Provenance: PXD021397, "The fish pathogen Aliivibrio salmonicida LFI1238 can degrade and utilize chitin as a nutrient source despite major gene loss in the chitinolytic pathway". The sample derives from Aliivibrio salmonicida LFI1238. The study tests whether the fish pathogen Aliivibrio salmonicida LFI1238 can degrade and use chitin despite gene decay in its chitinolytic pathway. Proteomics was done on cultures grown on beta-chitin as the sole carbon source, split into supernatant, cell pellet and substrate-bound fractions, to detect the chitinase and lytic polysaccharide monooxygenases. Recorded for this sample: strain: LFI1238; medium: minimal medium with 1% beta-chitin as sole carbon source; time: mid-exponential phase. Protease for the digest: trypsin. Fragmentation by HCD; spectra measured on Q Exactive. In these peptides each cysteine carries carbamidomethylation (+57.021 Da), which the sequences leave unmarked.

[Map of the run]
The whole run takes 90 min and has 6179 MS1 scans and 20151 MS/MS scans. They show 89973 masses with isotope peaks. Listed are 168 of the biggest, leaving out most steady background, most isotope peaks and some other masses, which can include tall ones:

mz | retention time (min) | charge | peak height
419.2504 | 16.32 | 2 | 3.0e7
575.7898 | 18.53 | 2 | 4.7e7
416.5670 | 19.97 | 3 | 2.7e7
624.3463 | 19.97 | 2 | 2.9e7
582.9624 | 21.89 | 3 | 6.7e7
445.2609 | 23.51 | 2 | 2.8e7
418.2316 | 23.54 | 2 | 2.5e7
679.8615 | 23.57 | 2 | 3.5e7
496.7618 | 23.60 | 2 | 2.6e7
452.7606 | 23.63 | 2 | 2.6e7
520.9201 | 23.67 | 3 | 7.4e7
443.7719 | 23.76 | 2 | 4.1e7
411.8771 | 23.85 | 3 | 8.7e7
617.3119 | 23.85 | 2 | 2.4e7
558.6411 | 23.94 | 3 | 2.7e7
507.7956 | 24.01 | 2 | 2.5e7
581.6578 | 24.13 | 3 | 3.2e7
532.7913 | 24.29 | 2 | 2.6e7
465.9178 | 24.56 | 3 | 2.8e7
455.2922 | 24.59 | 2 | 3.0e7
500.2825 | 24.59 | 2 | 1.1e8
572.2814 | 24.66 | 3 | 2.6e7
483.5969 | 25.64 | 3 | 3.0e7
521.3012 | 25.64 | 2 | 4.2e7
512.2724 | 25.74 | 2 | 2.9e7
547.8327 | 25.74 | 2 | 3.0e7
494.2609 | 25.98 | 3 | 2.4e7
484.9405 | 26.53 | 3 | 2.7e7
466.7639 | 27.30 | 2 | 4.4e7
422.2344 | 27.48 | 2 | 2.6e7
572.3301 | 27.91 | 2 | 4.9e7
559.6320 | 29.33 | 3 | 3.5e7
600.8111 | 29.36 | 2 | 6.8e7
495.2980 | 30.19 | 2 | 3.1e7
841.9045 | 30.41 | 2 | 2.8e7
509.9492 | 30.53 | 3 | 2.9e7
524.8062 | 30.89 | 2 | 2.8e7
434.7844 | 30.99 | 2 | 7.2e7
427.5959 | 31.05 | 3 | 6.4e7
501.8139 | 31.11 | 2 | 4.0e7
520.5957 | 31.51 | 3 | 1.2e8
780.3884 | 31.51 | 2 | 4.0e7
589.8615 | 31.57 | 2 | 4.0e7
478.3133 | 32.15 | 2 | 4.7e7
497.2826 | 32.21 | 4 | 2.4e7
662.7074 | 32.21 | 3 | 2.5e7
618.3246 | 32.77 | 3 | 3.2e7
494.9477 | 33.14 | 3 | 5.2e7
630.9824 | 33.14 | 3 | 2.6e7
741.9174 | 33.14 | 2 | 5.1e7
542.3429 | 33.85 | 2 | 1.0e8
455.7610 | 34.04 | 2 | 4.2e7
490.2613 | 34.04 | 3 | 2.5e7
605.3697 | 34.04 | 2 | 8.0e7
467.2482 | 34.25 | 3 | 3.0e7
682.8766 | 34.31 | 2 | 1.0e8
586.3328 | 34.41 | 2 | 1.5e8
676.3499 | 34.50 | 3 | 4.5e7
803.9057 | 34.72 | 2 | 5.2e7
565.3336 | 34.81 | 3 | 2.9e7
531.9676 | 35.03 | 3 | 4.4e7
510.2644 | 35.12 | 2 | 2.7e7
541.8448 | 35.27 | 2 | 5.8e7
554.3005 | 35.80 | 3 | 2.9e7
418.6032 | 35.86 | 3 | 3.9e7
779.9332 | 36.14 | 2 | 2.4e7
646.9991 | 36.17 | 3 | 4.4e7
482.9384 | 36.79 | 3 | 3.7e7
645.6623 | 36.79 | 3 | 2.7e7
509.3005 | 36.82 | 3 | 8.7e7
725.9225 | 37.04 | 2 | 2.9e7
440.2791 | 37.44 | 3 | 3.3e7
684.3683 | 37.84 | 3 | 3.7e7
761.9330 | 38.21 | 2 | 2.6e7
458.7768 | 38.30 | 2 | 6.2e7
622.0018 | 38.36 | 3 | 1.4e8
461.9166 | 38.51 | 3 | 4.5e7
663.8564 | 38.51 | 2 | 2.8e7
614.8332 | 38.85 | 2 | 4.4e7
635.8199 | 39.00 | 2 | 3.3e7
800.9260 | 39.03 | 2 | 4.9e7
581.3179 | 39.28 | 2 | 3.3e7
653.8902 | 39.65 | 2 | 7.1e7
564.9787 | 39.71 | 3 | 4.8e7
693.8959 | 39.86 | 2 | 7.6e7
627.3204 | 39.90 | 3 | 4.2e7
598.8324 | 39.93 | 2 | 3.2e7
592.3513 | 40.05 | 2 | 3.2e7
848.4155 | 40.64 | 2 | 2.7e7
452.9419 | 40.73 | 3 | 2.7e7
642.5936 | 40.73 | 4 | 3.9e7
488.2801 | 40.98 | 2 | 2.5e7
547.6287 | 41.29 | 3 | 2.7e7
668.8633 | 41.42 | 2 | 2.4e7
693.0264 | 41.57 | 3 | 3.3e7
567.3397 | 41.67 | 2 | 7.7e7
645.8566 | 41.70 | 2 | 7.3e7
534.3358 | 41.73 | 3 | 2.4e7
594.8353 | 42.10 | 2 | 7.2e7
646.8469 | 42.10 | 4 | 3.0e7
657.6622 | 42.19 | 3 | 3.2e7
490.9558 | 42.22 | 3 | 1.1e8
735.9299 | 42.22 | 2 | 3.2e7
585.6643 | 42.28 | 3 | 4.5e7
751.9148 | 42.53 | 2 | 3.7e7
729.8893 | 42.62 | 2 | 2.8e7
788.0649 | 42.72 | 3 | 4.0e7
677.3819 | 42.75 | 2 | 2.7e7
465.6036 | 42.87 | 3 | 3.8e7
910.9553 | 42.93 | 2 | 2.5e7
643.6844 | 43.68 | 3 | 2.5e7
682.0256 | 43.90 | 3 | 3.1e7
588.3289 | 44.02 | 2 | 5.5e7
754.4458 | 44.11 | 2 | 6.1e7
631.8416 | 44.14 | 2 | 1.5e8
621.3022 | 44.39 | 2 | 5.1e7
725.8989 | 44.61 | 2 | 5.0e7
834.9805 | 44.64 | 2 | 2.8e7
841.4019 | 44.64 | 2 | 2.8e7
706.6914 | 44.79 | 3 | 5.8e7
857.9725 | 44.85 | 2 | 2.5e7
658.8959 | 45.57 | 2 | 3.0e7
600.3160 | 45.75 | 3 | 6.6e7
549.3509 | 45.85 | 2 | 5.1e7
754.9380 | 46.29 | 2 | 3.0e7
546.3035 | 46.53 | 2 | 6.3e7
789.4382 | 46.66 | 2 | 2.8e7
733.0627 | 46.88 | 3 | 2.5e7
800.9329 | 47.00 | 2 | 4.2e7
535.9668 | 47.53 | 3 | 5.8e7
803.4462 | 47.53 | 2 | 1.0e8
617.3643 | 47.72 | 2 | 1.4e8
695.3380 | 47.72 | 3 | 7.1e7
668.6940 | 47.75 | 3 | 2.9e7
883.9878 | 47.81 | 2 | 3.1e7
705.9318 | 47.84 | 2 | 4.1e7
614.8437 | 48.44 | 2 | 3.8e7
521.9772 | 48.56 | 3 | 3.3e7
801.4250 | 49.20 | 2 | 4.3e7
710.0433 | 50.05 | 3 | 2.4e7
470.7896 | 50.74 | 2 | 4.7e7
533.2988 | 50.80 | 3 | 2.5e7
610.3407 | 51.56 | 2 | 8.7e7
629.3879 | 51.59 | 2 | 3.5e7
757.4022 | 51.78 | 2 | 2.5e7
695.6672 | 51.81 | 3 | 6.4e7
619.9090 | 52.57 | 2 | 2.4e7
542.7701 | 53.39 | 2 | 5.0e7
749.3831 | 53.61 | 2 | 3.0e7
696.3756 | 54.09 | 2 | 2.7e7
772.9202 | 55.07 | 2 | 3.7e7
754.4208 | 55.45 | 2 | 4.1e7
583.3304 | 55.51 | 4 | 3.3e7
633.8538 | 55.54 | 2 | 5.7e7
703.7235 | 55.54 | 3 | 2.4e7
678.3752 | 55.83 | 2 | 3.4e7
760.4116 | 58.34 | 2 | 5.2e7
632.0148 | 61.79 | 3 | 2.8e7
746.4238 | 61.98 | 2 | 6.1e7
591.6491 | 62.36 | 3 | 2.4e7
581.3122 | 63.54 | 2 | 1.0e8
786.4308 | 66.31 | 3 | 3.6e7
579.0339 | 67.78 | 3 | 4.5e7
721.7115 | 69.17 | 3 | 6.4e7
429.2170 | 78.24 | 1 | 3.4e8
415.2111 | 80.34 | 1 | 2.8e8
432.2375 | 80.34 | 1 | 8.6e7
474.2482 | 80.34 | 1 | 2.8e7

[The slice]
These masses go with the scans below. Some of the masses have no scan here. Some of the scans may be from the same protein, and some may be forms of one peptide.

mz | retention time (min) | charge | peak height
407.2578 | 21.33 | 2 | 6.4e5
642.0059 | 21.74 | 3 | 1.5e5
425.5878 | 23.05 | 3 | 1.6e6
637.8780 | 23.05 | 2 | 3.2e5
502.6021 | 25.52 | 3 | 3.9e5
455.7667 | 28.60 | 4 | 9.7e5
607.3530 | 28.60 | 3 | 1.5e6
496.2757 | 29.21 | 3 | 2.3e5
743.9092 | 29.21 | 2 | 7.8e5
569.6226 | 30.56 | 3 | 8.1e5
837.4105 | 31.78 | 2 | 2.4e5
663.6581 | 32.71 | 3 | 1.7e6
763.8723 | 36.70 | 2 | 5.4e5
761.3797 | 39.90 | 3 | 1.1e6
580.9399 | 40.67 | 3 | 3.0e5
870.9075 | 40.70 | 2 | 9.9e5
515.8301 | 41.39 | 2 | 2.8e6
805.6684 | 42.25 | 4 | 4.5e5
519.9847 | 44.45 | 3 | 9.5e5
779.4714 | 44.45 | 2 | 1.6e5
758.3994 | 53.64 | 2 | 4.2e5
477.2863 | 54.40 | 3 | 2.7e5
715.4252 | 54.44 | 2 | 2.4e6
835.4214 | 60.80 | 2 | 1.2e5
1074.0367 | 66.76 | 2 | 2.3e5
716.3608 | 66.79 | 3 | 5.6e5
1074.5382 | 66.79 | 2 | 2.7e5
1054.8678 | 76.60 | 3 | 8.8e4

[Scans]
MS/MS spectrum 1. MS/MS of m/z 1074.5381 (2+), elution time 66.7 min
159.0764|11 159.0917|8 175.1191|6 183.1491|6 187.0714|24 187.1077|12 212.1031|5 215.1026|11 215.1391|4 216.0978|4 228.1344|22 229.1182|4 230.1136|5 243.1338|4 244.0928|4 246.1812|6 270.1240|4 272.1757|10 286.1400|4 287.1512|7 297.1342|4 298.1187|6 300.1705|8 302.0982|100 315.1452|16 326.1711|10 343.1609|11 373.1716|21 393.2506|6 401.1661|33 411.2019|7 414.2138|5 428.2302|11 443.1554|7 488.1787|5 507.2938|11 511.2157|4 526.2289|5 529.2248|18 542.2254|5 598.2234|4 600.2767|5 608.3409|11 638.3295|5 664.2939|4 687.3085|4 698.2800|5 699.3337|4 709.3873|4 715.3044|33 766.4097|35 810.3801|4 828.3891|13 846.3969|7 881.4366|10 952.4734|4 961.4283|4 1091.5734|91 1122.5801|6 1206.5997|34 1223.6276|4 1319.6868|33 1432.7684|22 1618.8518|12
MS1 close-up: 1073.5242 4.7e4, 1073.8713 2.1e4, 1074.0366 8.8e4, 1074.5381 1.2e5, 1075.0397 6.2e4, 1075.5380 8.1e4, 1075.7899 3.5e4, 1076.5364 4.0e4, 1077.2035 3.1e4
Peak identities: y2 at 246.1812; y3 at 393.2506; y4 at 507.2938; y5 at 608.3409; y6 at 709.3873; y7 at 766.4097; y8 at 881.4366; y10 at 1091.5734; y11 at 1206.5997; y12 at 1319.6868; y13 at 1432.7684; y14 at 1618.8518; b2 at 187.0714; b3 at 302.0982; b4 at 401.1661; b5 at 529.2248; b6 at 715.3044; b7 at 828.3891; b5-18 at 511.2157; b6-17 at 698.2800; b7-18 at 810.3801; a2 at 159.0764; a4 at 373.1716; a6 at 687.3085; int(DV-28) at 187.1077; int(DV) at 215.1026; int(TN) at 216.0978; int(VQ) at 228.1344; int(ID) at 229.1182; int(WI-28) at 272.1757; int(ADV) at 286.1400; int(QW-28) at 287.1512; int(WI) at 300.1705; int(QW) at 315.1452; int(IDP) at 326.1711; int(DVQ) at 343.1609; int(VQW) at 414.2138; int(QWI) at 428.2302; immonium W at 159.0917
Matches:
1) DADVQWIIDPLDGTTNFVK selected as M+1 (confidence 99%)

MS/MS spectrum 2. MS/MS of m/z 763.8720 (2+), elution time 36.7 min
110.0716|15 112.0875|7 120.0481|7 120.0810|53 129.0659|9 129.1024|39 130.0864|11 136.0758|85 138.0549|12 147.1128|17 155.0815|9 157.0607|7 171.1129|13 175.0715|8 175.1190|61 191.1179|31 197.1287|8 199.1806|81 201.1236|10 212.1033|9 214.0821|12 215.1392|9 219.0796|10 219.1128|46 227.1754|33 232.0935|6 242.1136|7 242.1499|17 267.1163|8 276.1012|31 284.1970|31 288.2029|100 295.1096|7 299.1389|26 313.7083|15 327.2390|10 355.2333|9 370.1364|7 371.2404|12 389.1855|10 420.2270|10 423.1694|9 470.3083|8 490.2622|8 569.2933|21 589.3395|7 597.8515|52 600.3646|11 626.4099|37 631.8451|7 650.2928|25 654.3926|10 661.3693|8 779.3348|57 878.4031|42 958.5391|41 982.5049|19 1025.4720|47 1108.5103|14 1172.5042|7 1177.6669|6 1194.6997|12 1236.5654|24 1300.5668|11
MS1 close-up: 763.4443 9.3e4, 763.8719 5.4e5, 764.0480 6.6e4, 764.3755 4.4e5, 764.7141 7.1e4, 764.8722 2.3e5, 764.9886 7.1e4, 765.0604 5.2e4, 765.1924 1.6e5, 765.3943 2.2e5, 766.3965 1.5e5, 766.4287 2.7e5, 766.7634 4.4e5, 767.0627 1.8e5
Peak identities: y1 at 175.1190; y2 at 288.2029; y4 at 490.2622; y5 at 650.2928; y6 at 779.3348; y7 at 878.4031; y8 at 1025.4720; y9 at 1172.5042; y11 at 1300.5668; b2 at 227.1754; b3 at 284.1970; b4 at 355.2333; y9-64 at 1108.5103; y11-64 at 1236.5654; a2 at 199.1806; a4 at 327.2390; int(GA) at 129.0659; int(LG) at 171.1129; int(AM(+15.99)) at 219.0796; int(LGA) at 242.1499; int(M(+15.99)F-28) at 267.1163; int(GAM(+15.99)) at 276.1012; int(M(+15.99)F) at 295.1096; int(LGAM(+15.99)) at 389.1855; int(GAM(+15.99)F) at 423.1694; immonium R-17 at 112.0875; immonium F at 120.0810
Matches:
1) ILGAM(+15.99)FVECSDIR (confidence 99%)

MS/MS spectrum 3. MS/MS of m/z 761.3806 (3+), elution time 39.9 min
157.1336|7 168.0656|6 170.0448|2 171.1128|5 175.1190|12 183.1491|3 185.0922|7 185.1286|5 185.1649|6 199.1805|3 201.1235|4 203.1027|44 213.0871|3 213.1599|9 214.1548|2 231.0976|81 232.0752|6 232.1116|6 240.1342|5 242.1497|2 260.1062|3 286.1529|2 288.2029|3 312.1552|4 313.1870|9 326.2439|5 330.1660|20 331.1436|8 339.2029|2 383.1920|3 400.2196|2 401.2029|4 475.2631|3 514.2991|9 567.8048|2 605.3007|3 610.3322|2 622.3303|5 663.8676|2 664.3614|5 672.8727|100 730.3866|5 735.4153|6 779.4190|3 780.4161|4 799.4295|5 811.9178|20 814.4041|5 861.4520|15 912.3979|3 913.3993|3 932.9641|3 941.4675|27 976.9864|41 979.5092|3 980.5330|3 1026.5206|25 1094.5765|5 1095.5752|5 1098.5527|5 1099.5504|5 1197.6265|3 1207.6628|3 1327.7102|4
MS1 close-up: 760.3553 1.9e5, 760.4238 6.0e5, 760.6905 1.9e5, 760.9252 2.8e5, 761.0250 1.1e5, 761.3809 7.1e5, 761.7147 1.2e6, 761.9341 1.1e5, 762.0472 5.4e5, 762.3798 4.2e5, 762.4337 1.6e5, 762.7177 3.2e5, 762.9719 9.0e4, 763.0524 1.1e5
Peak identities: y1 at 175.1190; y4 at 475.2631; y5 at 622.3303; y6 at 735.4153; y9^2+ at 567.8048; y11^2+ at 672.8727; y12^2+ at 730.3866; y13^2+ at 811.9178; y14^2+ at 861.4520; y15^2+ at 941.4675; y16^2+ at 976.9864; y17^2+ at 1026.5206; b2 at 231.0976; b3 at 330.1660; b4 at 401.2029; y2-17 at 286.1529; y5-17 at 605.3007; y11-17 at 1327.7102; y11-18^2+ at 663.8676; y11-17^2+ at 664.3614; b2-18 at 213.0871; b3-18 at 312.1552; b4-18 at 383.1920; a2 at 203.1027; int(VA) at 171.1128; int(AC) at 232.0752; int(CV-28) at 232.1116; int(CV) at 260.1062; int(VAC) at 331.1436; int(PIRNE) at 610.3322
Matches:
1) TEVACVYDPIRNELFTAQR (confidence 99%)

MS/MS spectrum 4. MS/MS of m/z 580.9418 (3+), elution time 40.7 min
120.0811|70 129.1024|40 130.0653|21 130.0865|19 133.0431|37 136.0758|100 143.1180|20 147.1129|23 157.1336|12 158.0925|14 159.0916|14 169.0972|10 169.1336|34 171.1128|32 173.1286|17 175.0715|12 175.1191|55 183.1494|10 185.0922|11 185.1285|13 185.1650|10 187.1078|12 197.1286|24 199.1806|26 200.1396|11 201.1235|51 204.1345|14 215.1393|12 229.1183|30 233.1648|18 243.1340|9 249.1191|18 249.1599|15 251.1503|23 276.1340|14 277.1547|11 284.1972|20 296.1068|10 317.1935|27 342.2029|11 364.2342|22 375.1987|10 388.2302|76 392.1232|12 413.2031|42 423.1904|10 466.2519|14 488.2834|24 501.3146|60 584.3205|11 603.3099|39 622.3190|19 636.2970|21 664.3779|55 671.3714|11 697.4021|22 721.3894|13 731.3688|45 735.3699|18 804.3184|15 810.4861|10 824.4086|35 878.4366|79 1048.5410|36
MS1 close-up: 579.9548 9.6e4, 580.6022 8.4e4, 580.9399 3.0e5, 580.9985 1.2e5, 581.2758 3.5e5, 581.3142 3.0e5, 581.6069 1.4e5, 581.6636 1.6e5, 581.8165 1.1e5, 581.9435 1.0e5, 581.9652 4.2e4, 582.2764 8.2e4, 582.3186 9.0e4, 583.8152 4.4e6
Peak identities: y1 at 175.1191; y3 at 317.1935; y4 at 388.2302; y5 at 501.3146; y6 at 664.3779; y7 at 824.4086; b2 at 175.0715; b4 at 392.1232; b8 at 804.3184; y1-17 at 158.0925; int(LDL) at 342.2029; int(PSLD) at 413.2031; immonium C(cam) at 133.0431; immonium Y at 136.0758
Matches:
1) SSGCPSLDLCYLAAAR (confidence 99%)
Further peaks fit a co-eluting peptide: IGIFQDLAER, 2+, precursor 581.32. Ions: b2 at 171.1128; b3 at 284.1972; y3 at 375.1987; y4 at 488.2834; y5 at 603.3099; y6 at 731.3688; y7 at 878.4366; y9 at 1048.5410

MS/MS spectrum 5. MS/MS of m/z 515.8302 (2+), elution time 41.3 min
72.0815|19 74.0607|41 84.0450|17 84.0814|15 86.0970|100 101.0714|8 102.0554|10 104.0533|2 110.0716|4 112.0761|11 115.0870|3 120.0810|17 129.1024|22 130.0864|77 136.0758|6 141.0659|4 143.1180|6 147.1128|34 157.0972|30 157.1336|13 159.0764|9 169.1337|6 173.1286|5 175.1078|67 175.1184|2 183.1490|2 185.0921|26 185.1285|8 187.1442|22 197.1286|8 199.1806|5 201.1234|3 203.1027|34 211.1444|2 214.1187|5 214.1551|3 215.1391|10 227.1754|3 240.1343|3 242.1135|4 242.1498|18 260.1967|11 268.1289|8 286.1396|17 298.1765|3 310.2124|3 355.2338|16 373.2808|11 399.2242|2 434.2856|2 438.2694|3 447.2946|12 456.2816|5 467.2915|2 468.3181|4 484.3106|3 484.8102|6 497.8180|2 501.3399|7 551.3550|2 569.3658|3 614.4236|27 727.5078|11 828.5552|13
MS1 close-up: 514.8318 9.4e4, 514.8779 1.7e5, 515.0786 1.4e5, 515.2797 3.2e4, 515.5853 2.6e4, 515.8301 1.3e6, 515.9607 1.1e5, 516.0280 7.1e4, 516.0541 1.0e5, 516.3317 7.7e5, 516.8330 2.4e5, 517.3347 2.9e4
Peak identities: y1 at 147.1128; y2 at 260.1967; y3 at 373.2808; y4 at 501.3399; y5 at 614.4236; y6 at 727.5078; y7 at 828.5552; b2 at 203.1027; y1-18 at 129.1024; y1-17 at 130.0864; y4-17 at 484.3106; b2-18 at 185.0921; b3-18 at 286.1396; b4-18 at 399.2242; a1 at 74.0607; a2 at 175.1078; int(TI-28) at 187.1442; int(TI-18) at 197.1286; int(IL-28) at 199.1806; int(LQ-28) at 214.1551; int(TI) at 215.1391; int(IL) at 227.1754; int(LQ) at 242.1498; int(ILQ) at 355.2338; int(TILQ) at 456.2816; int(ILQL) at 468.3181; immonium Q-17 at 84.0450; immonium K-17 at 84.0814; immonium L/I at 86.0970; immonium Q at 101.0714
Matches:
1) TTTILQLLK (confidence 99%)

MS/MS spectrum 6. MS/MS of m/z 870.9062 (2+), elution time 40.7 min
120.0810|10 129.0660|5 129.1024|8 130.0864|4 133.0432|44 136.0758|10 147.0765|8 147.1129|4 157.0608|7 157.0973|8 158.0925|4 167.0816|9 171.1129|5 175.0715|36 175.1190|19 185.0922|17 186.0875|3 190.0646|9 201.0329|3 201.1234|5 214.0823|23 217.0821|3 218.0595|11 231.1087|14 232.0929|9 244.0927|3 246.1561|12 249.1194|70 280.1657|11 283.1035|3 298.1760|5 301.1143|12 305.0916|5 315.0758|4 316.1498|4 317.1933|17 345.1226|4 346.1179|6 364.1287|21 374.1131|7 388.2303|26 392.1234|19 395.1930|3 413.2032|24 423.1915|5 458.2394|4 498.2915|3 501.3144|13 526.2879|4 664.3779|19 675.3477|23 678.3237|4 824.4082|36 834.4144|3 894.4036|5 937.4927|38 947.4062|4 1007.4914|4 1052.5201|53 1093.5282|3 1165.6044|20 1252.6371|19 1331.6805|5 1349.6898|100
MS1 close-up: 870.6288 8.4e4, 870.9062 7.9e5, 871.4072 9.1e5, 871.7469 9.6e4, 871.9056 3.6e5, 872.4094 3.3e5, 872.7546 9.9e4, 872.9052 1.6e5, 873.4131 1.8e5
The same neutral mass as scan 4, at another charge and at about the same time. The peaks in common include scan 4's b2, b4, y1, y3, y4, y5, y6 and y7.
Peak identities: y1 at 175.1190; y2 at 246.1561; y3 at 317.1933; y4 at 388.2303; y5 at 501.3144; y6 at 664.3779; y7 at 824.4082; y8 at 937.4927; y9 at 1052.5201; y10 at 1165.6044; y11 at 1252.6371; y12 at 1349.6898; y12^2+ at 675.3477; b2 at 175.0715; b3 at 232.0929; b4 at 392.1234; y1-17 at 158.0925; y12-18 at 1331.6805; b2-18 at 157.0608; b3-18 at 214.0823; b4-18 at 374.1131; a2 at 147.0765; a4 at 364.1287; int(PS-28) at 157.0973; int(PS-18) at 167.0816; int(PS) at 185.0922; int(GC-28) at 190.0646; int(SL) at 201.1234; int(GC) at 218.0595; int(PSL-18) at 280.1657; int(PSL) at 298.1760; int(SGC) at 305.0916; int(SLD) at 316.1498; int(CPS) at 345.1226; int(PSLD) at 413.2032; int(PSLDL) at 526.2879; immonium C(cam) at 133.0432; immonium Y at 136.0758
Matches:
1) SSGCPSLDLCYLAAAR (confidence 99%)

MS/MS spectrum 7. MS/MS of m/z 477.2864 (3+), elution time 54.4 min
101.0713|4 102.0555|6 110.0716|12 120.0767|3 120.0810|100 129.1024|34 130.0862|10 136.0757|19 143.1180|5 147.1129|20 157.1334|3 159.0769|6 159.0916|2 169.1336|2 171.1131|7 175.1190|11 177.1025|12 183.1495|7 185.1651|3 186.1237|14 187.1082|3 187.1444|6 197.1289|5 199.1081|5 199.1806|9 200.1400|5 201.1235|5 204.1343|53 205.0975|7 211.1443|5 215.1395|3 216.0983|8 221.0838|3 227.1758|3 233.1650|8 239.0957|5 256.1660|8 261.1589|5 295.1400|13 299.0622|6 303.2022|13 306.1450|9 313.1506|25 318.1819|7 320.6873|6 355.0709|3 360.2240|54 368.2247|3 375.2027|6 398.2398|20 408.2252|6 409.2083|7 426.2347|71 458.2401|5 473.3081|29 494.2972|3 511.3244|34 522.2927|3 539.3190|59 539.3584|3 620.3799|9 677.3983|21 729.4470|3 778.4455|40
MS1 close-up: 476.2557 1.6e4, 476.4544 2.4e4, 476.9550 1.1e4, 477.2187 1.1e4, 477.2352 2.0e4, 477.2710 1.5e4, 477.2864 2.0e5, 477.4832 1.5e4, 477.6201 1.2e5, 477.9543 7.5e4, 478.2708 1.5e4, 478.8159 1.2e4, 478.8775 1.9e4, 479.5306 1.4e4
Peak identities: y1 at 147.1129; y2 at 204.1343; y3 at 303.2022; y4 at 360.2240; y5 at 473.3081; y6 at 620.3799; y7 at 677.3983; y8 at 778.4455; b2 at 211.1443; b4 at 426.2347; b5 at 539.3190; y1-18 at 129.1024; y1-17 at 130.0862; y2-18 at 186.1237; y2-17 at 187.1082; y10-17^2+ at 494.2972; b4-18 at 408.2252; b4-17 at 409.2083; b5-17 at 522.2927; a2 at 183.1495; a4 at 398.2398; a5 at 511.3244; int(LG-28) at 143.1180; int(TG) at 159.0769; int(LG) at 171.1131; int(GF-28) at 177.1025; int(IT-28) at 187.1444; int(IT-18) at 197.1289; int(PT) at 199.1081; int(II-28) at 199.1806; int(GF) at 205.0975; int(IT) at 215.1395; int(TN) at 216.0983; int(II) at 227.1758; int(FL-28) at 233.1650; int(FL) at 261.1589; int(PTN-18) at 295.1400; int(TGF) at 306.1450; int(PTN) at 313.1506; int(GFL) at 318.1819; int(GFLG) at 375.2027; immonium F at 120.0810
Matches:
1) IPTNIITGFLGVGK (confidence 99%)

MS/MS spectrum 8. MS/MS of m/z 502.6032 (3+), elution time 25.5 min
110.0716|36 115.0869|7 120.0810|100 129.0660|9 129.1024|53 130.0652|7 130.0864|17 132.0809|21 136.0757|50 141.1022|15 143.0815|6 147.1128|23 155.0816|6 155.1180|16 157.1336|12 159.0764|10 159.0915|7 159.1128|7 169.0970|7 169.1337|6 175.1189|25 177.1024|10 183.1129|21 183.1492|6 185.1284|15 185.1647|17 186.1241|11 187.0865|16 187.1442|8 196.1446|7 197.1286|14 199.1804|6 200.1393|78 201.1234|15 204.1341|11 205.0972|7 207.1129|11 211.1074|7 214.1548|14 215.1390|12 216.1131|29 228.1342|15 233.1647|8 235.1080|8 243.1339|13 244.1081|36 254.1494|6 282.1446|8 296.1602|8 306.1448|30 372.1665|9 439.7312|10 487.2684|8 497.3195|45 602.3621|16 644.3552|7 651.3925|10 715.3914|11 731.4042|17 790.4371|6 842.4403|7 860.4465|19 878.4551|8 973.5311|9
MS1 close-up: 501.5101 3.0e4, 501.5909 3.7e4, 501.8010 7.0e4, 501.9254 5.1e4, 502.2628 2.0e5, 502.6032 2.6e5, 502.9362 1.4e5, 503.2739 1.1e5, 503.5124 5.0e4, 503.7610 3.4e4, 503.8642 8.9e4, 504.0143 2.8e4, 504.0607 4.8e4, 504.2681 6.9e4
Peak identities: nothing assigned
Matches: unidentified

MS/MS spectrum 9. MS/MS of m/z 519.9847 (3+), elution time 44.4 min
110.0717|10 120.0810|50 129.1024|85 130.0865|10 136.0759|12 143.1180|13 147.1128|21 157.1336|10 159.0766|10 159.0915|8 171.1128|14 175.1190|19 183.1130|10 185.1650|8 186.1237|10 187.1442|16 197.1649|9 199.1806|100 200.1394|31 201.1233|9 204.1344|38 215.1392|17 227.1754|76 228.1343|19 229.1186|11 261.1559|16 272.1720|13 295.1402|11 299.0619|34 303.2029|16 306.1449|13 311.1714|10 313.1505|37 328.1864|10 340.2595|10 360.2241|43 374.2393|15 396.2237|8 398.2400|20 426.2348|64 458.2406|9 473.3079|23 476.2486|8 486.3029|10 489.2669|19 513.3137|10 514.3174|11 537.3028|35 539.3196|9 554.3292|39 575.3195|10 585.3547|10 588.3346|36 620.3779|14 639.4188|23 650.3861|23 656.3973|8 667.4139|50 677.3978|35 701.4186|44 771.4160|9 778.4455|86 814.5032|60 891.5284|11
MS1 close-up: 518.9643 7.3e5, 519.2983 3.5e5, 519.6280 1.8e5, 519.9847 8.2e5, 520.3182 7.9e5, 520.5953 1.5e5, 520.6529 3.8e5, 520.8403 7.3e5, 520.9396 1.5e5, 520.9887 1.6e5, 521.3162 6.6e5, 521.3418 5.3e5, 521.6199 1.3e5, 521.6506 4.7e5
Relative to scan 7, the neutral mass is about 128.09 Da heavier. Recurring here: scan 7's y1, y2, y3, y4, y5, y6, y7 and y8. Moved by the same mass: that scan's b4 to 554.3292 (b5 here), b5 to 667.4139 (b6 here).
Peak identities: y1 at 147.1128; y2 at 204.1344; y3 at 303.2029; y4 at 360.2241; y5 at 473.3079; y6 at 620.3779; y7 at 677.3978; y8 at 778.4455; y9 at 891.5284; b5 at 554.3292; b6 at 667.4139; y1-18 at 129.1024; y1-17 at 130.0865; y2-18 at 186.1237; b5-17 at 537.3028; b6-17 at 650.3861; a6 at 639.4188; int(PTN-18) at 295.1402; int(TGF) at 306.1449; int(PTN) at 313.1505; int(IPTN) at 426.2348; int(PTNII) at 539.3196; immonium F at 120.0810
Matches:
1) KIPTNIITGFLGVGK (confidence 99%)
Further peaks fit a co-eluting peptide: LLILVDLNK, 2+, precursor 520.84. Ions: b2 at 227.1754; y2 at 261.1559; b3 at 340.2595; y3 at 374.2393; y4 at 489.2669; y5 at 588.3346; y6 at 701.4186; y7 at 814.5032

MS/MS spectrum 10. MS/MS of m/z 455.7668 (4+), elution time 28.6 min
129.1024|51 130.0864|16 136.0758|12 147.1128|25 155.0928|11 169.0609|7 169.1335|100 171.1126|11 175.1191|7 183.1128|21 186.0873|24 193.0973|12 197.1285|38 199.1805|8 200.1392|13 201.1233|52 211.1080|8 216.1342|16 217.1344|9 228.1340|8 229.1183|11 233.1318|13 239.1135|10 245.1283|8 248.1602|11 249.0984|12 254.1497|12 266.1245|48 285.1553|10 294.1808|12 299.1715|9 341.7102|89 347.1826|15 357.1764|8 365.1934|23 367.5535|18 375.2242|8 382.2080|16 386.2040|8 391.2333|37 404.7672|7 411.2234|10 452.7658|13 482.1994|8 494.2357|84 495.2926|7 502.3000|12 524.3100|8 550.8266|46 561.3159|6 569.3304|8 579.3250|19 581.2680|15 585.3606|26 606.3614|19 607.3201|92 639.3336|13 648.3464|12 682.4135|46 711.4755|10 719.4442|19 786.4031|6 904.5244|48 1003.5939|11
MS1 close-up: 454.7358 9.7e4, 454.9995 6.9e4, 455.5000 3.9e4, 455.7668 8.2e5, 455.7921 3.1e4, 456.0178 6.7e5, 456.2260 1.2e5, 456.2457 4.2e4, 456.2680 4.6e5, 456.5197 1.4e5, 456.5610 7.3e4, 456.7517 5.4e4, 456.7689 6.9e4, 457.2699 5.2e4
Peak identities: y1 at 147.1128; y2 at 294.1808; y3 at 391.2333; y5 at 606.3614; y6 at 719.4442; y8 at 904.5244; y8^2+ at 452.7658; y9 at 1003.5939; y9^2+ at 502.3000; y10^2+ at 550.8266; y10^3+ at 367.5535; b2 at 266.1245; b3 at 365.1934; b4 at 494.2357; b5 at 607.3201; y1-18 at 129.1024; y1-17 at 130.0864; b2-17 at 249.0984; b3-18 at 347.1826; a5 at 579.3250; int(PV-28) at 169.1335; int(IS-18) at 183.1128; int(GQ) at 186.0873; int(PV) at 197.1285; int(QV-28) at 200.1392; int(IS) at 201.1233; int(VE-18) at 211.1080; int(SK) at 216.1342; int(PF-28) at 217.1344; int(QV) at 228.1340; int(VE) at 229.1183; int(PF) at 245.1283; int(PVG) at 254.1497; int(VGQ) at 285.1553; int(GQI) at 299.1715; int(QVE) at 357.1764; int(PVGQ) at 382.2080; int(GQIS) at 386.2040; int(PVGQI) at 495.2926
Matches:
1) HQVEILPVGQISKPFK (confidence 99%)

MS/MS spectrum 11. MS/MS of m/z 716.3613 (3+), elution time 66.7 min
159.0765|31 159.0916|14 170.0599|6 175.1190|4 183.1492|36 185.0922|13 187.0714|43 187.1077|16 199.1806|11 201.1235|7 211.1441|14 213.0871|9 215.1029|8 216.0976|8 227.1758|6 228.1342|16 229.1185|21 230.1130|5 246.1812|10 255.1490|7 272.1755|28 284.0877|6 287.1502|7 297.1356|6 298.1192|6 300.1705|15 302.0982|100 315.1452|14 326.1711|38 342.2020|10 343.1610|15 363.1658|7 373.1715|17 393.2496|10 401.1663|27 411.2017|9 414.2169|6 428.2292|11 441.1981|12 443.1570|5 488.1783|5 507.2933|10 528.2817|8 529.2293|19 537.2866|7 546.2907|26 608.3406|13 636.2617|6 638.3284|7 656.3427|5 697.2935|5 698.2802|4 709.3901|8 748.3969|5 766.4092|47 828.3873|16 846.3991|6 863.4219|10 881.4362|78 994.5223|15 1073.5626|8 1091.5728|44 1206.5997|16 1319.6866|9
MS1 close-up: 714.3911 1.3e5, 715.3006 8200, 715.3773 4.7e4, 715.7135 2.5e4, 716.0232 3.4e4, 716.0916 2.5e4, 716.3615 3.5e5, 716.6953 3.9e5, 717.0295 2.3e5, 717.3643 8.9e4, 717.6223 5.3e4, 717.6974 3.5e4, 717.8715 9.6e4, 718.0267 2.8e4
Peak identities: y2 at 246.1812; y3 at 393.2496; y4 at 507.2933; y5 at 608.3406; y6 at 709.3901; y7 at 766.4092; y8 at 881.4362; y9 at 994.5223; y10 at 1091.5728; y10^2+ at 546.2907; y11 at 1206.5997; y12 at 1319.6866; b2 at 187.0714; b3 at 302.0982; b4 at 401.1663; b5 at 529.2293; b7 at 828.3873; y7-18 at 748.3969; y8-18 at 863.4219; y10-18 at 1073.5626; y10-18^2+ at 537.2866; b3-18 at 284.0877; b6-18 at 697.2935; b6-17 at 698.2802; a2 at 159.0765; a4 at 373.1715; int(PL-28) at 183.1492; int(DP-28) at 185.0922; int(DV-28) at 187.1077; int(II-28) at 199.1806; int(ID-28) at 201.1235; int(PL) at 211.1441; int(DP) at 213.0871; int(DV) at 215.1029; int(TN) at 216.0976; int(II) at 227.1758; int(VQ) at 228.1342; int(ID) at 229.1185; int(WI-28) at 272.1755; int(QW-28) at 287.1502; int(WI) at 300.1705; int(QW) at 315.1452; int(IDP) at 326.1711; int(IID) at 342.2020; int(DVQ) at 343.1610; int(TNF) at 363.1658; int(VQW) at 414.2169; int(QWI) at 428.2292; int(DPLD) at 441.1981; int(WIID) at 528.2817; immonium W at 159.0916
Matches:
1) DADVQWIIDPLDGTTNFVK (confidence 99%)

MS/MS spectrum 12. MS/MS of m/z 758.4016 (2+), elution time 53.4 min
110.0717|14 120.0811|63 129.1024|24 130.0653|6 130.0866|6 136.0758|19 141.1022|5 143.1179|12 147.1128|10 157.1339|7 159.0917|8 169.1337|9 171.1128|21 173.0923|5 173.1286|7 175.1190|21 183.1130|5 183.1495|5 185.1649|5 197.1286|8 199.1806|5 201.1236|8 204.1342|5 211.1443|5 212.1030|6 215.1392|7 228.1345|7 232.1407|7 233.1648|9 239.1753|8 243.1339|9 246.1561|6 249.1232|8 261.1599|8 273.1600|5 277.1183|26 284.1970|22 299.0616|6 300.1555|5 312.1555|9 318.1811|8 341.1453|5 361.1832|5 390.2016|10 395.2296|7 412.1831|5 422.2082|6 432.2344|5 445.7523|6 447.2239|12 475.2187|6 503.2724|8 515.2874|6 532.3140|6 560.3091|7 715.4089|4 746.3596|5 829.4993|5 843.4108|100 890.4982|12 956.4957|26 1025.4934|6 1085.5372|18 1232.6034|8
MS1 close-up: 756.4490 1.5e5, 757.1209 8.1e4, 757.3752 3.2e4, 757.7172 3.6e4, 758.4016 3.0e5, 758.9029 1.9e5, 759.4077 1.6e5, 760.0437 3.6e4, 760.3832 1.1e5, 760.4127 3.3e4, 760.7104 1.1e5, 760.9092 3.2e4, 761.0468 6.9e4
Peak identities: y1 at 175.1190; y2 at 246.1561; y3 at 432.2344; y4 at 503.2724; y6 at 746.3596; y7 at 843.4108; y7^2+ at 422.2082; y8 at 956.4957; y9 at 1085.5372; y10 at 1232.6034; b2 at 171.1128; b3 at 284.1970; b5 at 560.3091; a2 at 143.1179; a5 at 532.3140; int(LP-28) at 183.1495; int(LP) at 211.1443; int(PN) at 212.1030; int(EL-28) at 215.1392; int(LF-28) at 233.1648; int(EL) at 243.1339; int(FE-28) at 249.1232; int(LF) at 261.1599; int(FE) at 277.1183; int(GLF) at 318.1811; int(PNE) at 341.1453; int(LFE) at 390.2016; int(PNEA) at 412.1831; int(GLFE) at 447.2239; immonium F at 120.0811; immonium W at 159.0917
Matches:
1) LGLFELPNEAWAR (confidence 99%)

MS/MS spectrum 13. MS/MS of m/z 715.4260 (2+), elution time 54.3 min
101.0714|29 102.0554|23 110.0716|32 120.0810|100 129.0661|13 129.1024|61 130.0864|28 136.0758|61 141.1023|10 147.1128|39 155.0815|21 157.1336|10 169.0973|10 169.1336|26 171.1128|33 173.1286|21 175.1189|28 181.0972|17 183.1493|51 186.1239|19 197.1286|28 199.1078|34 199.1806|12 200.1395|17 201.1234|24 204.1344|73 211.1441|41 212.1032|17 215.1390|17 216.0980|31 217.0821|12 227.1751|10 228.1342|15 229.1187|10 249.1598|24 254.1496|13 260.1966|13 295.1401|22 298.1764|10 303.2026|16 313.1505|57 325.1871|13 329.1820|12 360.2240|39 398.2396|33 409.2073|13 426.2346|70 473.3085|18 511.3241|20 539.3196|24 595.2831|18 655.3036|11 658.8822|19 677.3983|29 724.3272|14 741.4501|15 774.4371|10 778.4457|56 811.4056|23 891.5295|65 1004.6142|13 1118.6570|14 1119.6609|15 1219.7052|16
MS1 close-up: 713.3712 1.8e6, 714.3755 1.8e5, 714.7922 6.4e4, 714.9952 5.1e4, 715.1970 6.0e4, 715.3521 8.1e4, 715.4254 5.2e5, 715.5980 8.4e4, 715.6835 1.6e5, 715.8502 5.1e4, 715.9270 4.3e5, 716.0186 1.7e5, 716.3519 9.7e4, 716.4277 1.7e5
The same neutral mass as scan 7, in a different charge state and at about the same time. The peaks in common include scan 7's b5, y1, y2, y3, y4, y5, y7 and y8.
Peak identities: y1 at 147.1128; y2 at 204.1344; y3 at 303.2026; y4 at 360.2240; y5 at 473.3085; y7 at 677.3983; y8 at 778.4457; y9 at 891.5295; y10 at 1004.6142; y11 at 1118.6570; y12 at 1219.7052; y13^2+ at 658.8822; b2 at 211.1441; b4 at 426.2346; b5 at 539.3196; y1-18 at 129.1024; y1-17 at 130.0864; y2-18 at 186.1239; b4-17 at 409.2073; a2 at 183.1493; a4 at 398.2396; a5 at 511.3241; int(LG) at 171.1128; int(PT-18) at 181.0972; int(IT-18) at 197.1286; int(PT) at 199.1078; int(II-28) at 199.1806; int(NI-28) at 200.1395; int(IT) at 215.1390; int(TN) at 216.0980; int(II) at 227.1751; int(NI) at 228.1342; int(PTN-18) at 295.1401; int(PTN) at 313.1505; int(TNI) at 329.1820; immonium F at 120.0810; y11 iso1 at 1119.6609
Matches:
1) IPTNIITGFLGVGK (confidence 99%)

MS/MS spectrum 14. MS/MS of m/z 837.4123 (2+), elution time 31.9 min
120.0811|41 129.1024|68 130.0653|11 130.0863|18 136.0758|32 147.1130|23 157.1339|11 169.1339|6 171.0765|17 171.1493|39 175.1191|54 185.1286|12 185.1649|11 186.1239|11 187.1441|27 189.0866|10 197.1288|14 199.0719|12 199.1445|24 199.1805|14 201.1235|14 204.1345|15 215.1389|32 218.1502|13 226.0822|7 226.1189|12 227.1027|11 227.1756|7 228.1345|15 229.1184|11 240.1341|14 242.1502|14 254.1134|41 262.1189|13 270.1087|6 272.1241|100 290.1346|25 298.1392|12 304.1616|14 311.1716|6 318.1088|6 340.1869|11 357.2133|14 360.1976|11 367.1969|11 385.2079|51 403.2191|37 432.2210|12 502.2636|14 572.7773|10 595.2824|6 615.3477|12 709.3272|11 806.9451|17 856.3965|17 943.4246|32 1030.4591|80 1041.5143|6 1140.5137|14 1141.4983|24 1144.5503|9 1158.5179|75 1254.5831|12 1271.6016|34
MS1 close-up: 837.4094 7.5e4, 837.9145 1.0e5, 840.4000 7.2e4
Peak identities: y1 at 175.1191; y2 at 304.1616; y3 at 432.2210; y4 at 595.2824; y5 at 709.3272; y6 at 856.3965; y7 at 943.4246; y8 at 1030.4591; y9 at 1158.5179; y10 at 1271.6016; b2 at 189.0866; b3 at 290.1346; b4 at 403.2191; y9-18 at 1140.5137; y9-17 at 1141.4983; y10-17 at 1254.5831; b2-18 at 171.0765; b3-18 at 272.1241; b4-18 at 385.2079; int(TL-28) at 187.1441; int(TL-18) at 197.1288; int(LL-28) at 199.1805; int(TL) at 215.1389; int(LL) at 227.1756; int(LQ) at 242.1502; int(FN) at 262.1189; immonium F at 120.0811; immonium Y at 136.0758
Matches:
1) STTLLQSSFNYQER (confidence 99%)

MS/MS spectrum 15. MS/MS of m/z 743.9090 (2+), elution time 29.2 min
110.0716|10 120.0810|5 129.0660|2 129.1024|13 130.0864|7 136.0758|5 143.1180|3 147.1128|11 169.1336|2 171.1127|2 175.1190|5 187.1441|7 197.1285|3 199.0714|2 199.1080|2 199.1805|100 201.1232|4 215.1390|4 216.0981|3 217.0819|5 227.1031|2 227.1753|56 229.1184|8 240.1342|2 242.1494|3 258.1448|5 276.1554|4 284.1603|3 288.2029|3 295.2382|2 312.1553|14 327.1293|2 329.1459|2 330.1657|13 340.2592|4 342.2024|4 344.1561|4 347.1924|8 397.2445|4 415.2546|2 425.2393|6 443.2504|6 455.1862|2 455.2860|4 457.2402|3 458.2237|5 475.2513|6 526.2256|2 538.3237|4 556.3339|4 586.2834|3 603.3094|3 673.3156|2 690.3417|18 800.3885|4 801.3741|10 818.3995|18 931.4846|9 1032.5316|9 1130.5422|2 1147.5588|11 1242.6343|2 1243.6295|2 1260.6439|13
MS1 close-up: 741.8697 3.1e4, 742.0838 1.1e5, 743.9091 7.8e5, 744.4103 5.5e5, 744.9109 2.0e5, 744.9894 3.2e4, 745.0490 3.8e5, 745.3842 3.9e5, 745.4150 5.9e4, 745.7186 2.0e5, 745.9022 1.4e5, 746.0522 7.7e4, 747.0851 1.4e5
Peak identities: y1 at 147.1128; y2 at 276.1554; y3 at 347.1924; y4 at 475.2513; y5 at 603.3094; y6 at 690.3417; y7 at 818.3995; y8 at 931.4846; y9 at 1032.5316; y10 at 1147.5588; y11 at 1260.6439; b2 at 227.1753; b3 at 340.2592; b4 at 455.2860; b5 at 556.3339; y1-18 at 129.1024; y1-17 at 130.0864; y2-18 at 258.1448; y3-17 at 330.1657; y4-18 at 457.2402; y4-17 at 458.2237; y5-17 at 586.2834; y6-17 at 673.3156; y7-18 at 800.3885; y7-17 at 801.3741; y10-17 at 1130.5422; y11-18 at 1242.6343; b5-18 at 538.3237; a2 at 199.1805; int(TI-28) at 187.1441; int(TI-18) at 197.1285; int(DT-18) at 199.0714; int(LD-28) at 201.1232; int(TI) at 215.1390; int(QS) at 216.0981; int(DT) at 217.0819; int(LD) at 229.1184; int(IQ) at 242.1494; int(QAE) at 329.1459; int(ILD) at 342.2024; int(QSQ) at 344.1561; int(ILDT) at 443.2504; y11-18 iso1 at 1243.6295
Matches:
1) LILDTIQSQQAEK (confidence 99%)

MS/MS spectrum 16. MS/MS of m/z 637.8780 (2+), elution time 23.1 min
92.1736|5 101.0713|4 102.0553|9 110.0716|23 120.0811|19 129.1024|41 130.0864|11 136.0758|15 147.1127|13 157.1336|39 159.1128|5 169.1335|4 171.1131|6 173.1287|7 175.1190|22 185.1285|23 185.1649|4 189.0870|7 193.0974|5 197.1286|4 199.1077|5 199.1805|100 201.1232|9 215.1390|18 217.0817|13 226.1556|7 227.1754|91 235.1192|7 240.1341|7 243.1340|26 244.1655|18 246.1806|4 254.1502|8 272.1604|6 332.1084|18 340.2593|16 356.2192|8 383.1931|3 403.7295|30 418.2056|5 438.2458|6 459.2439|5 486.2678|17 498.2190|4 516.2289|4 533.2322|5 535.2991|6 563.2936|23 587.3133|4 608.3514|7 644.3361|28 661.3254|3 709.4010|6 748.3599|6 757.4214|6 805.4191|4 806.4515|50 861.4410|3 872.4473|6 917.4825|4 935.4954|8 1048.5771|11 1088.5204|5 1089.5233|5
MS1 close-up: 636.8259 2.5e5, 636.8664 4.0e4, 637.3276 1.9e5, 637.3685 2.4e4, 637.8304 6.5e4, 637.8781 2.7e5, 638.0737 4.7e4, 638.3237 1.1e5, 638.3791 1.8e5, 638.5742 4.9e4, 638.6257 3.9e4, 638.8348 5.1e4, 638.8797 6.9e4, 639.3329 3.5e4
Peak identities: y1 at 147.1127; y2 at 244.1655; y4 at 438.2458; y6 at 608.3514; y7 at 709.4010; y8 at 806.4515; y8^2+ at 403.7295; y9 at 935.4954; y10 at 1048.5771; b2 at 227.1754; b3 at 340.2593; y1-18 at 129.1024; y1-17 at 130.0864; y2-18 at 226.1556; y9-18 at 917.4825; y9-18^2+ at 459.2439; a2 at 199.1805; int(GL) at 171.1131; int(PT) at 199.1077; int(IE-28) at 215.1390; int(HP) at 235.1192; int(IE) at 243.1340; int(IIE) at 356.2192; int(PTGLGH) at 563.2936; immonium E at 102.0553; immonium H at 110.0716
Matches:
1) LIIEPTGLGHPK (confidence 99%)
Further peaks fit a co-eluting peptide: ALSEDIGTPVDR, 2+, precursor 636.83. Ions: y1 at 175.1190; b2 at 185.1285; b3 at 272.1604; y4 at 486.2678; b5 at 516.2289; y5 at 587.3133; y6 at 644.3361; y7 at 757.4214; y8 at 872.4473; y10 at 1088.5204

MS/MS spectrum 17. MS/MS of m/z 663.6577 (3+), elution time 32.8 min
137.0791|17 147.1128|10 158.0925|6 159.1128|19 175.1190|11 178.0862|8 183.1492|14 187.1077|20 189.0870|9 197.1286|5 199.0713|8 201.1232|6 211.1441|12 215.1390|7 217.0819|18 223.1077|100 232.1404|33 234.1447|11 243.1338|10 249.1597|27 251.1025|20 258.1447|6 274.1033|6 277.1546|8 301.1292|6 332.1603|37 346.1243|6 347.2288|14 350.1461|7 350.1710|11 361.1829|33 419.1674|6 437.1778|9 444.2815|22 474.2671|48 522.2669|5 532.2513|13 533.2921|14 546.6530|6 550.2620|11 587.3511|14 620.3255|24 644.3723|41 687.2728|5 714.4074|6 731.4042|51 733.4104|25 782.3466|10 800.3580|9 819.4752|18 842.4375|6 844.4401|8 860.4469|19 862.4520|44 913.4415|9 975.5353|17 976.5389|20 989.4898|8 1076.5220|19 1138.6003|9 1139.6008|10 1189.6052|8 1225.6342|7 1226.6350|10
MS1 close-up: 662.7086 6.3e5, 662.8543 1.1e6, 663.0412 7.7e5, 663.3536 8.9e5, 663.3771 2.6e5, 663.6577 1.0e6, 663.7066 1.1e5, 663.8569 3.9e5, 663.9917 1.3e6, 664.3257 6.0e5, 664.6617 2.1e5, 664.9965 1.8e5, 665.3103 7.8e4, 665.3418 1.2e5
Peak identities: y1 at 175.1190; y2 at 232.1404; y3 at 361.1829; y4 at 474.2671; y5 at 587.3511; y6 at 644.3723; y7 at 731.4042; y8 at 860.4469; y9 at 989.4898; y10 at 1076.5220; y11 at 1189.6052; b2 at 251.1025; b6 at 687.2728; b7 at 800.3580; b8 at 913.4415; y1-17 at 158.0925; y8-18 at 842.4375; b7-18 at 782.3466; a2 at 223.1077; int(SE-28) at 189.0870; int(SE-18) at 199.0713; int(SI) at 201.1232; int(IE-28) at 215.1390; int(SE) at 217.0819; int(IE) at 243.1338; int(SGL) at 258.1447; int(ESG) at 274.1033; int(SEE) at 346.1243; int(PDH) at 350.1461; int(PDHS) at 437.1778; int(PDHSI) at 550.2620
Matches:
1) SYPDHSIISEESGLIEGR (confidence 99%)

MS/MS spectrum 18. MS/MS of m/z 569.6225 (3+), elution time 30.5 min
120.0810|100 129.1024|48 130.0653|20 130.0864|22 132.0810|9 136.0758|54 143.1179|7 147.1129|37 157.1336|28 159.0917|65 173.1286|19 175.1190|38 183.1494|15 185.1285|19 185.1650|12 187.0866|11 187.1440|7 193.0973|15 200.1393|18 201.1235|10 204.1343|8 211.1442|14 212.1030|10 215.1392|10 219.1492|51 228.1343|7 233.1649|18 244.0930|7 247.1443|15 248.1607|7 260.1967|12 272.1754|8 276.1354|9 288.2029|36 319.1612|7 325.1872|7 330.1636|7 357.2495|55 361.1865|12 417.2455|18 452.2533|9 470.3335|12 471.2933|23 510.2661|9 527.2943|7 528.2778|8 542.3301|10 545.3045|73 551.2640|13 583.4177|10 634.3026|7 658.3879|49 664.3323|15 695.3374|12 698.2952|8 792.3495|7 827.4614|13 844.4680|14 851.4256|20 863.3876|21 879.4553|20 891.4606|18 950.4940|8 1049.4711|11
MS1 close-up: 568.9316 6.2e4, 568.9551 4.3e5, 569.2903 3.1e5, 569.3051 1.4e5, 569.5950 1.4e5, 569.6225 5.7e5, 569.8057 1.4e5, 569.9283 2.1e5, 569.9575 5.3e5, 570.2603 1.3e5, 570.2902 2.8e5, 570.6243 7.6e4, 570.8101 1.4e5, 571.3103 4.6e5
Peak identities: y1 at 175.1190; y2 at 288.2029; y3 at 417.2455; y4 at 545.3045; y5 at 658.3879; y6 at 844.4680; b7 at 792.3495; b8 at 863.3876; b9 at 1049.4711; y4-18 at 527.2943; y4-17 at 528.2778; immonium F at 120.0810; immonium W at 159.0917
Matches:
1) KFNEESGAWLQEIR (confidence 99%)
Further peaks fit a co-eluting peptide: FVNIVM(+15.99)VDGK, 2+, precursor 569.30. Ions: y1 at 147.1129; y2 at 204.1343; b2 at 247.1443; y3 at 319.1612; b3 at 361.1865; y6 at 664.3323; y8 at 891.4606

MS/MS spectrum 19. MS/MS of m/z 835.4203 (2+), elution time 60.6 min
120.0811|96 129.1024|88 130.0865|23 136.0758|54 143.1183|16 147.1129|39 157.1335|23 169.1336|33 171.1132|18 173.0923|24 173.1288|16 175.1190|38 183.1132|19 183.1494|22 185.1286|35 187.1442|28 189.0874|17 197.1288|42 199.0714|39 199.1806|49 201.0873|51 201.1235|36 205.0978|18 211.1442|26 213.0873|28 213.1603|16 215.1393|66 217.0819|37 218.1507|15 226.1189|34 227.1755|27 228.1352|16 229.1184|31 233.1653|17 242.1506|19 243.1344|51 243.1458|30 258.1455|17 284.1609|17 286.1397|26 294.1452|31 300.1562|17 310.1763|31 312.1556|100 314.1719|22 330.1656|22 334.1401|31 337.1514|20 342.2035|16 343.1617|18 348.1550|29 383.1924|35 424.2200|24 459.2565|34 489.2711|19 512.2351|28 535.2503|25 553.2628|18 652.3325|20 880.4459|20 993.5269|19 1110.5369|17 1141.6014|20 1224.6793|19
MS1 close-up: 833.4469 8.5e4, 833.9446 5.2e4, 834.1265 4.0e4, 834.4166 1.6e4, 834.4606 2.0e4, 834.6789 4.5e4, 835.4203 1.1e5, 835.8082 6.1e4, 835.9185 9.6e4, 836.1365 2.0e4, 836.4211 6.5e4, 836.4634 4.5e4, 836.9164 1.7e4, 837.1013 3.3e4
Peak identities: y2 at 310.1763; y3 at 424.2200; y4 at 553.2628; y5 at 652.3325; y7 at 880.4459; y8 at 993.5269; b2 at 217.0819; b3 at 330.1656; y4-18 at 535.2503; b2-18 at 199.0714; b3-18 at 312.1556; b4-18 at 383.1924; b5-18 at 512.2351; a2 at 189.0874; int(IAE) at 314.1719; int(IEV) at 342.2035; int(VEN) at 343.1617; int(AEF) at 348.1550; int(FIEV) at 489.2711; immonium F at 120.0811; immonium Y at 136.0758
Matches:
1) ESIAEFIEVVENKY (confidence 99%)

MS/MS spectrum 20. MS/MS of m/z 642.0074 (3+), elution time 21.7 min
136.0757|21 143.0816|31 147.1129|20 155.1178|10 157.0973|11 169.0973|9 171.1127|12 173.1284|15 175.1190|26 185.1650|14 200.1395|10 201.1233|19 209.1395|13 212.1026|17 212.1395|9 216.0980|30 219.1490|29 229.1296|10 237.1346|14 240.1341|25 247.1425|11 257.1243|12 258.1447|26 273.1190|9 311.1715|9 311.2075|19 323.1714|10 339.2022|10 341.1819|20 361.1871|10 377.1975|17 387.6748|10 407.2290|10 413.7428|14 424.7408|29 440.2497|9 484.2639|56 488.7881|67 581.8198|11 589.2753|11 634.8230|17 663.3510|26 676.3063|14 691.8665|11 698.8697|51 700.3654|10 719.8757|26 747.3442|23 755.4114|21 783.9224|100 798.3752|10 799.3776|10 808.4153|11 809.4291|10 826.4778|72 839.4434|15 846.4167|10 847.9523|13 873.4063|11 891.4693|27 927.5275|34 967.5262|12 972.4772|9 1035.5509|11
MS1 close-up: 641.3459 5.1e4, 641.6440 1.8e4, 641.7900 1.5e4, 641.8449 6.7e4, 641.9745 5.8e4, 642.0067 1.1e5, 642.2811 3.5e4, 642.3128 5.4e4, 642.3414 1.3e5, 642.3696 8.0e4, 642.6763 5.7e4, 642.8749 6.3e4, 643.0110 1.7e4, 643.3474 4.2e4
Peak identities: y1 at 147.1129; y7^2+ at 488.7881; y9^2+ at 581.8198; y10^2+ at 663.3510; y11^2+ at 698.8697; y12^2+ at 755.4114; y13^2+ at 783.9224; y14^2+ at 847.9523; y15^2+ at 891.4693; b2 at 143.0816; y3-17^2+ at 200.1395; y14-17^2+ at 839.4434; b3-18 at 212.1026; int(SQG) at 273.1190; immonium Y at 136.0757
Matches:
1) AASQGLAYADFREQIRK (confidence 99%)
Further peaks fit a co-eluting peptide: VGTVTPNVAQAVK, 2+, precursor 642.37. Ions: b2 at 157.0973; b3 at 258.1447; y8 at 826.4778; y9 at 927.5275; b10 at 967.5262

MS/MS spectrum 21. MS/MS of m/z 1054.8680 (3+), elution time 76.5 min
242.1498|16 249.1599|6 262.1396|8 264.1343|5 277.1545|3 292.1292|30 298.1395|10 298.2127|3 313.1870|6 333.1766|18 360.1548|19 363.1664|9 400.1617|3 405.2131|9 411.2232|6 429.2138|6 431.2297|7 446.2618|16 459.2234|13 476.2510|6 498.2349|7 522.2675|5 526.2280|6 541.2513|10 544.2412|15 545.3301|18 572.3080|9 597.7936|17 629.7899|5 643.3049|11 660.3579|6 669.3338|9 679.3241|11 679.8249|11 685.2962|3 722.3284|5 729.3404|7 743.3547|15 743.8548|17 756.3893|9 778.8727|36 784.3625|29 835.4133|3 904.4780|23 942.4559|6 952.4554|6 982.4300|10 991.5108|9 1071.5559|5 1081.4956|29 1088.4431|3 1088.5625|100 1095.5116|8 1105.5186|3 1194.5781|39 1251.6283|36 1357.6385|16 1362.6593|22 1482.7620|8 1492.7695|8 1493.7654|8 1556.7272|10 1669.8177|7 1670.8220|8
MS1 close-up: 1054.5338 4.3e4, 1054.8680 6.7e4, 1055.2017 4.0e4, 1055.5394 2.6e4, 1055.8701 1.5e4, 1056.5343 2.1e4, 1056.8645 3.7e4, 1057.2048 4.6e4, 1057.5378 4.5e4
Peak identities: y2 at 262.1396; y3 at 333.1766; y4 at 446.2618; y5 at 545.3301; y6 at 660.3579; y8 at 904.4780; y9 at 991.5108; y10 at 1088.5625; y11 at 1251.6283; y13 at 1492.7695; b5 at 522.2675; b6 at 669.3338; b7 at 784.3625; b9 at 952.4554; b10 at 1081.4956; b10^2+ at 541.2513; b11 at 1194.5781; b11^2+ at 597.7936; b12 at 1357.6385; b12^2+ at 679.3241; b13^2+ at 743.3547; b14 at 1556.7272; b14^2+ at 778.8727; b15 at 1669.8177; b15^2+ at 835.4133; y12-17 at 1362.6593; int(LQ) at 242.1498; int(LY-28) at 249.1599; int(YQ-28) at 264.1343; int(LY) at 277.1545; int(YQ) at 292.1292; int(PAE) at 298.1395; int(ALL) at 298.2127; int(QAL) at 313.1870; int(FDP) at 360.1548; int(YQA) at 363.1664; int(HFD) at 400.1617; int(LYQ) at 405.2131; int(PAEL) at 411.2232; int(PSPF) at 429.2138; int(PFDV) at 459.2234; int(LYQA) at 476.2510; int(PSPFD) at 544.2412; int(PFDVI) at 572.3080; int(PSPFDV) at 643.3049; b12^2+ iso1 at 679.8249; b13^2+ iso1 at 743.8548; y13 iso1 at 1493.7654; b15 iso1 at 1670.8220
Matches:
1) VGDLHFDPAELYQALLQYPSPFDVIADK selected as M+1 (confidence 99%)

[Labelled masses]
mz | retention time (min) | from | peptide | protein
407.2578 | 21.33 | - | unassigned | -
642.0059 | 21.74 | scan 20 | AASQGLAYADFREQIRK | surA
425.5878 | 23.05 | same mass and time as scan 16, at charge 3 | LIIEPTGLGHPK | Cobalamin synthesis protein (B6ERU0)
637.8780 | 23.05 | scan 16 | LIIEPTGLGHPK | Cobalamin synthesis protein (B6ERU0)
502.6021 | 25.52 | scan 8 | unassigned | -
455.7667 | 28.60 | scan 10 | HQVEILPVGQISKPFK | surA
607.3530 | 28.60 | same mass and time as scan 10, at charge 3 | HQVEILPVGQISKPFK | surA
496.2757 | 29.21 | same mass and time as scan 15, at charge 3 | LILDTIQSQQAEK | surA
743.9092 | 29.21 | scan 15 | LILDTIQSQQAEK | surA
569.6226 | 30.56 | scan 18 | KFNEESGAWLQEIR | surA
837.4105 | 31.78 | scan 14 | STTLLQSSFNYQER | tdk
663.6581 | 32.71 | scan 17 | SYPDHSIISEESGLIEGR | suhB
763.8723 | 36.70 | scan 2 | ILGAM(+15.99)FVECSDIR | suhB
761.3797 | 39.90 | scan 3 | TEVACVYDPIRNELFTAQR | suhB
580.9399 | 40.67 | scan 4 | SSGCPSLDLCYLAAAR | suhB
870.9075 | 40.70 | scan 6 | SSGCPSLDLCYLAAAR | suhB
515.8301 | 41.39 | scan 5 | TTTILQLLK | Cobalamin synthesis protein (B6ERU0)
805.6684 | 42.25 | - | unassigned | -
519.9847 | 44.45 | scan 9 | KIPTNIITGFLGVGK | Cobalamin synthesis protein (B6ERU0)
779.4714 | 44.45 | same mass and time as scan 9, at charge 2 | KIPTNIITGFLGVGK | Cobalamin synthesis protein (B6ERU0)
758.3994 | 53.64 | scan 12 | LGLFELPNEAWAR | Acetyltransferase (B6EHF3)
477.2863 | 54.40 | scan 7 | IPTNIITGFLGVGK | Cobalamin synthesis protein (B6ERU0)
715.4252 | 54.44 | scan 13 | IPTNIITGFLGVGK | Cobalamin synthesis protein (B6ERU0)
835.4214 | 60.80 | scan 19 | ESIAEFIEVVENKY | Acetyltransferase (B6EHF3)
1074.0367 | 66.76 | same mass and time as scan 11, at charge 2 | DADVQWIIDPLDGTTNFVK | suhB
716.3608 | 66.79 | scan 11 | DADVQWIIDPLDGTTNFVK | suhB
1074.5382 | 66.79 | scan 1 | DADVQWIIDPLDGTTNFVK selected as M+1 | suhB
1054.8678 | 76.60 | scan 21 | VGDLHFDPAELYQALLQYPSPFDVIADK selected as M+1 | Acetyltransferase (B6EHF3)

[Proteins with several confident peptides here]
- Scans 1, 2, 3, 4, 6, 11 and 17: 5 peptides of Inositol-1-monophosphatase (suhB, B6EGX2). These scans cover residues 75-111, 128-146 and 188-216 of its 284 residues.
- Scans 5, 7, 9, 13 and 16: 4 peptides of Cobalamin synthesis protein (VSAL_II0670, B6ERU0). These scans cover residues 8-31 and 94-105 of its 330 residues.
- Scans 10, 15, 18 and 20: 4 peptides of Chaperone SurA (surA, B6EL50). These scans cover residues 76-88, 120-136, 355-370 and 405-418 of its 436 residues.
- Scans 12, 19 and 21: 3 peptides of Acetyltransferase (VSAL_I3048, B6EHF3). These scans cover residues 166-193, 223-235 and 304-317 of its 317 residues.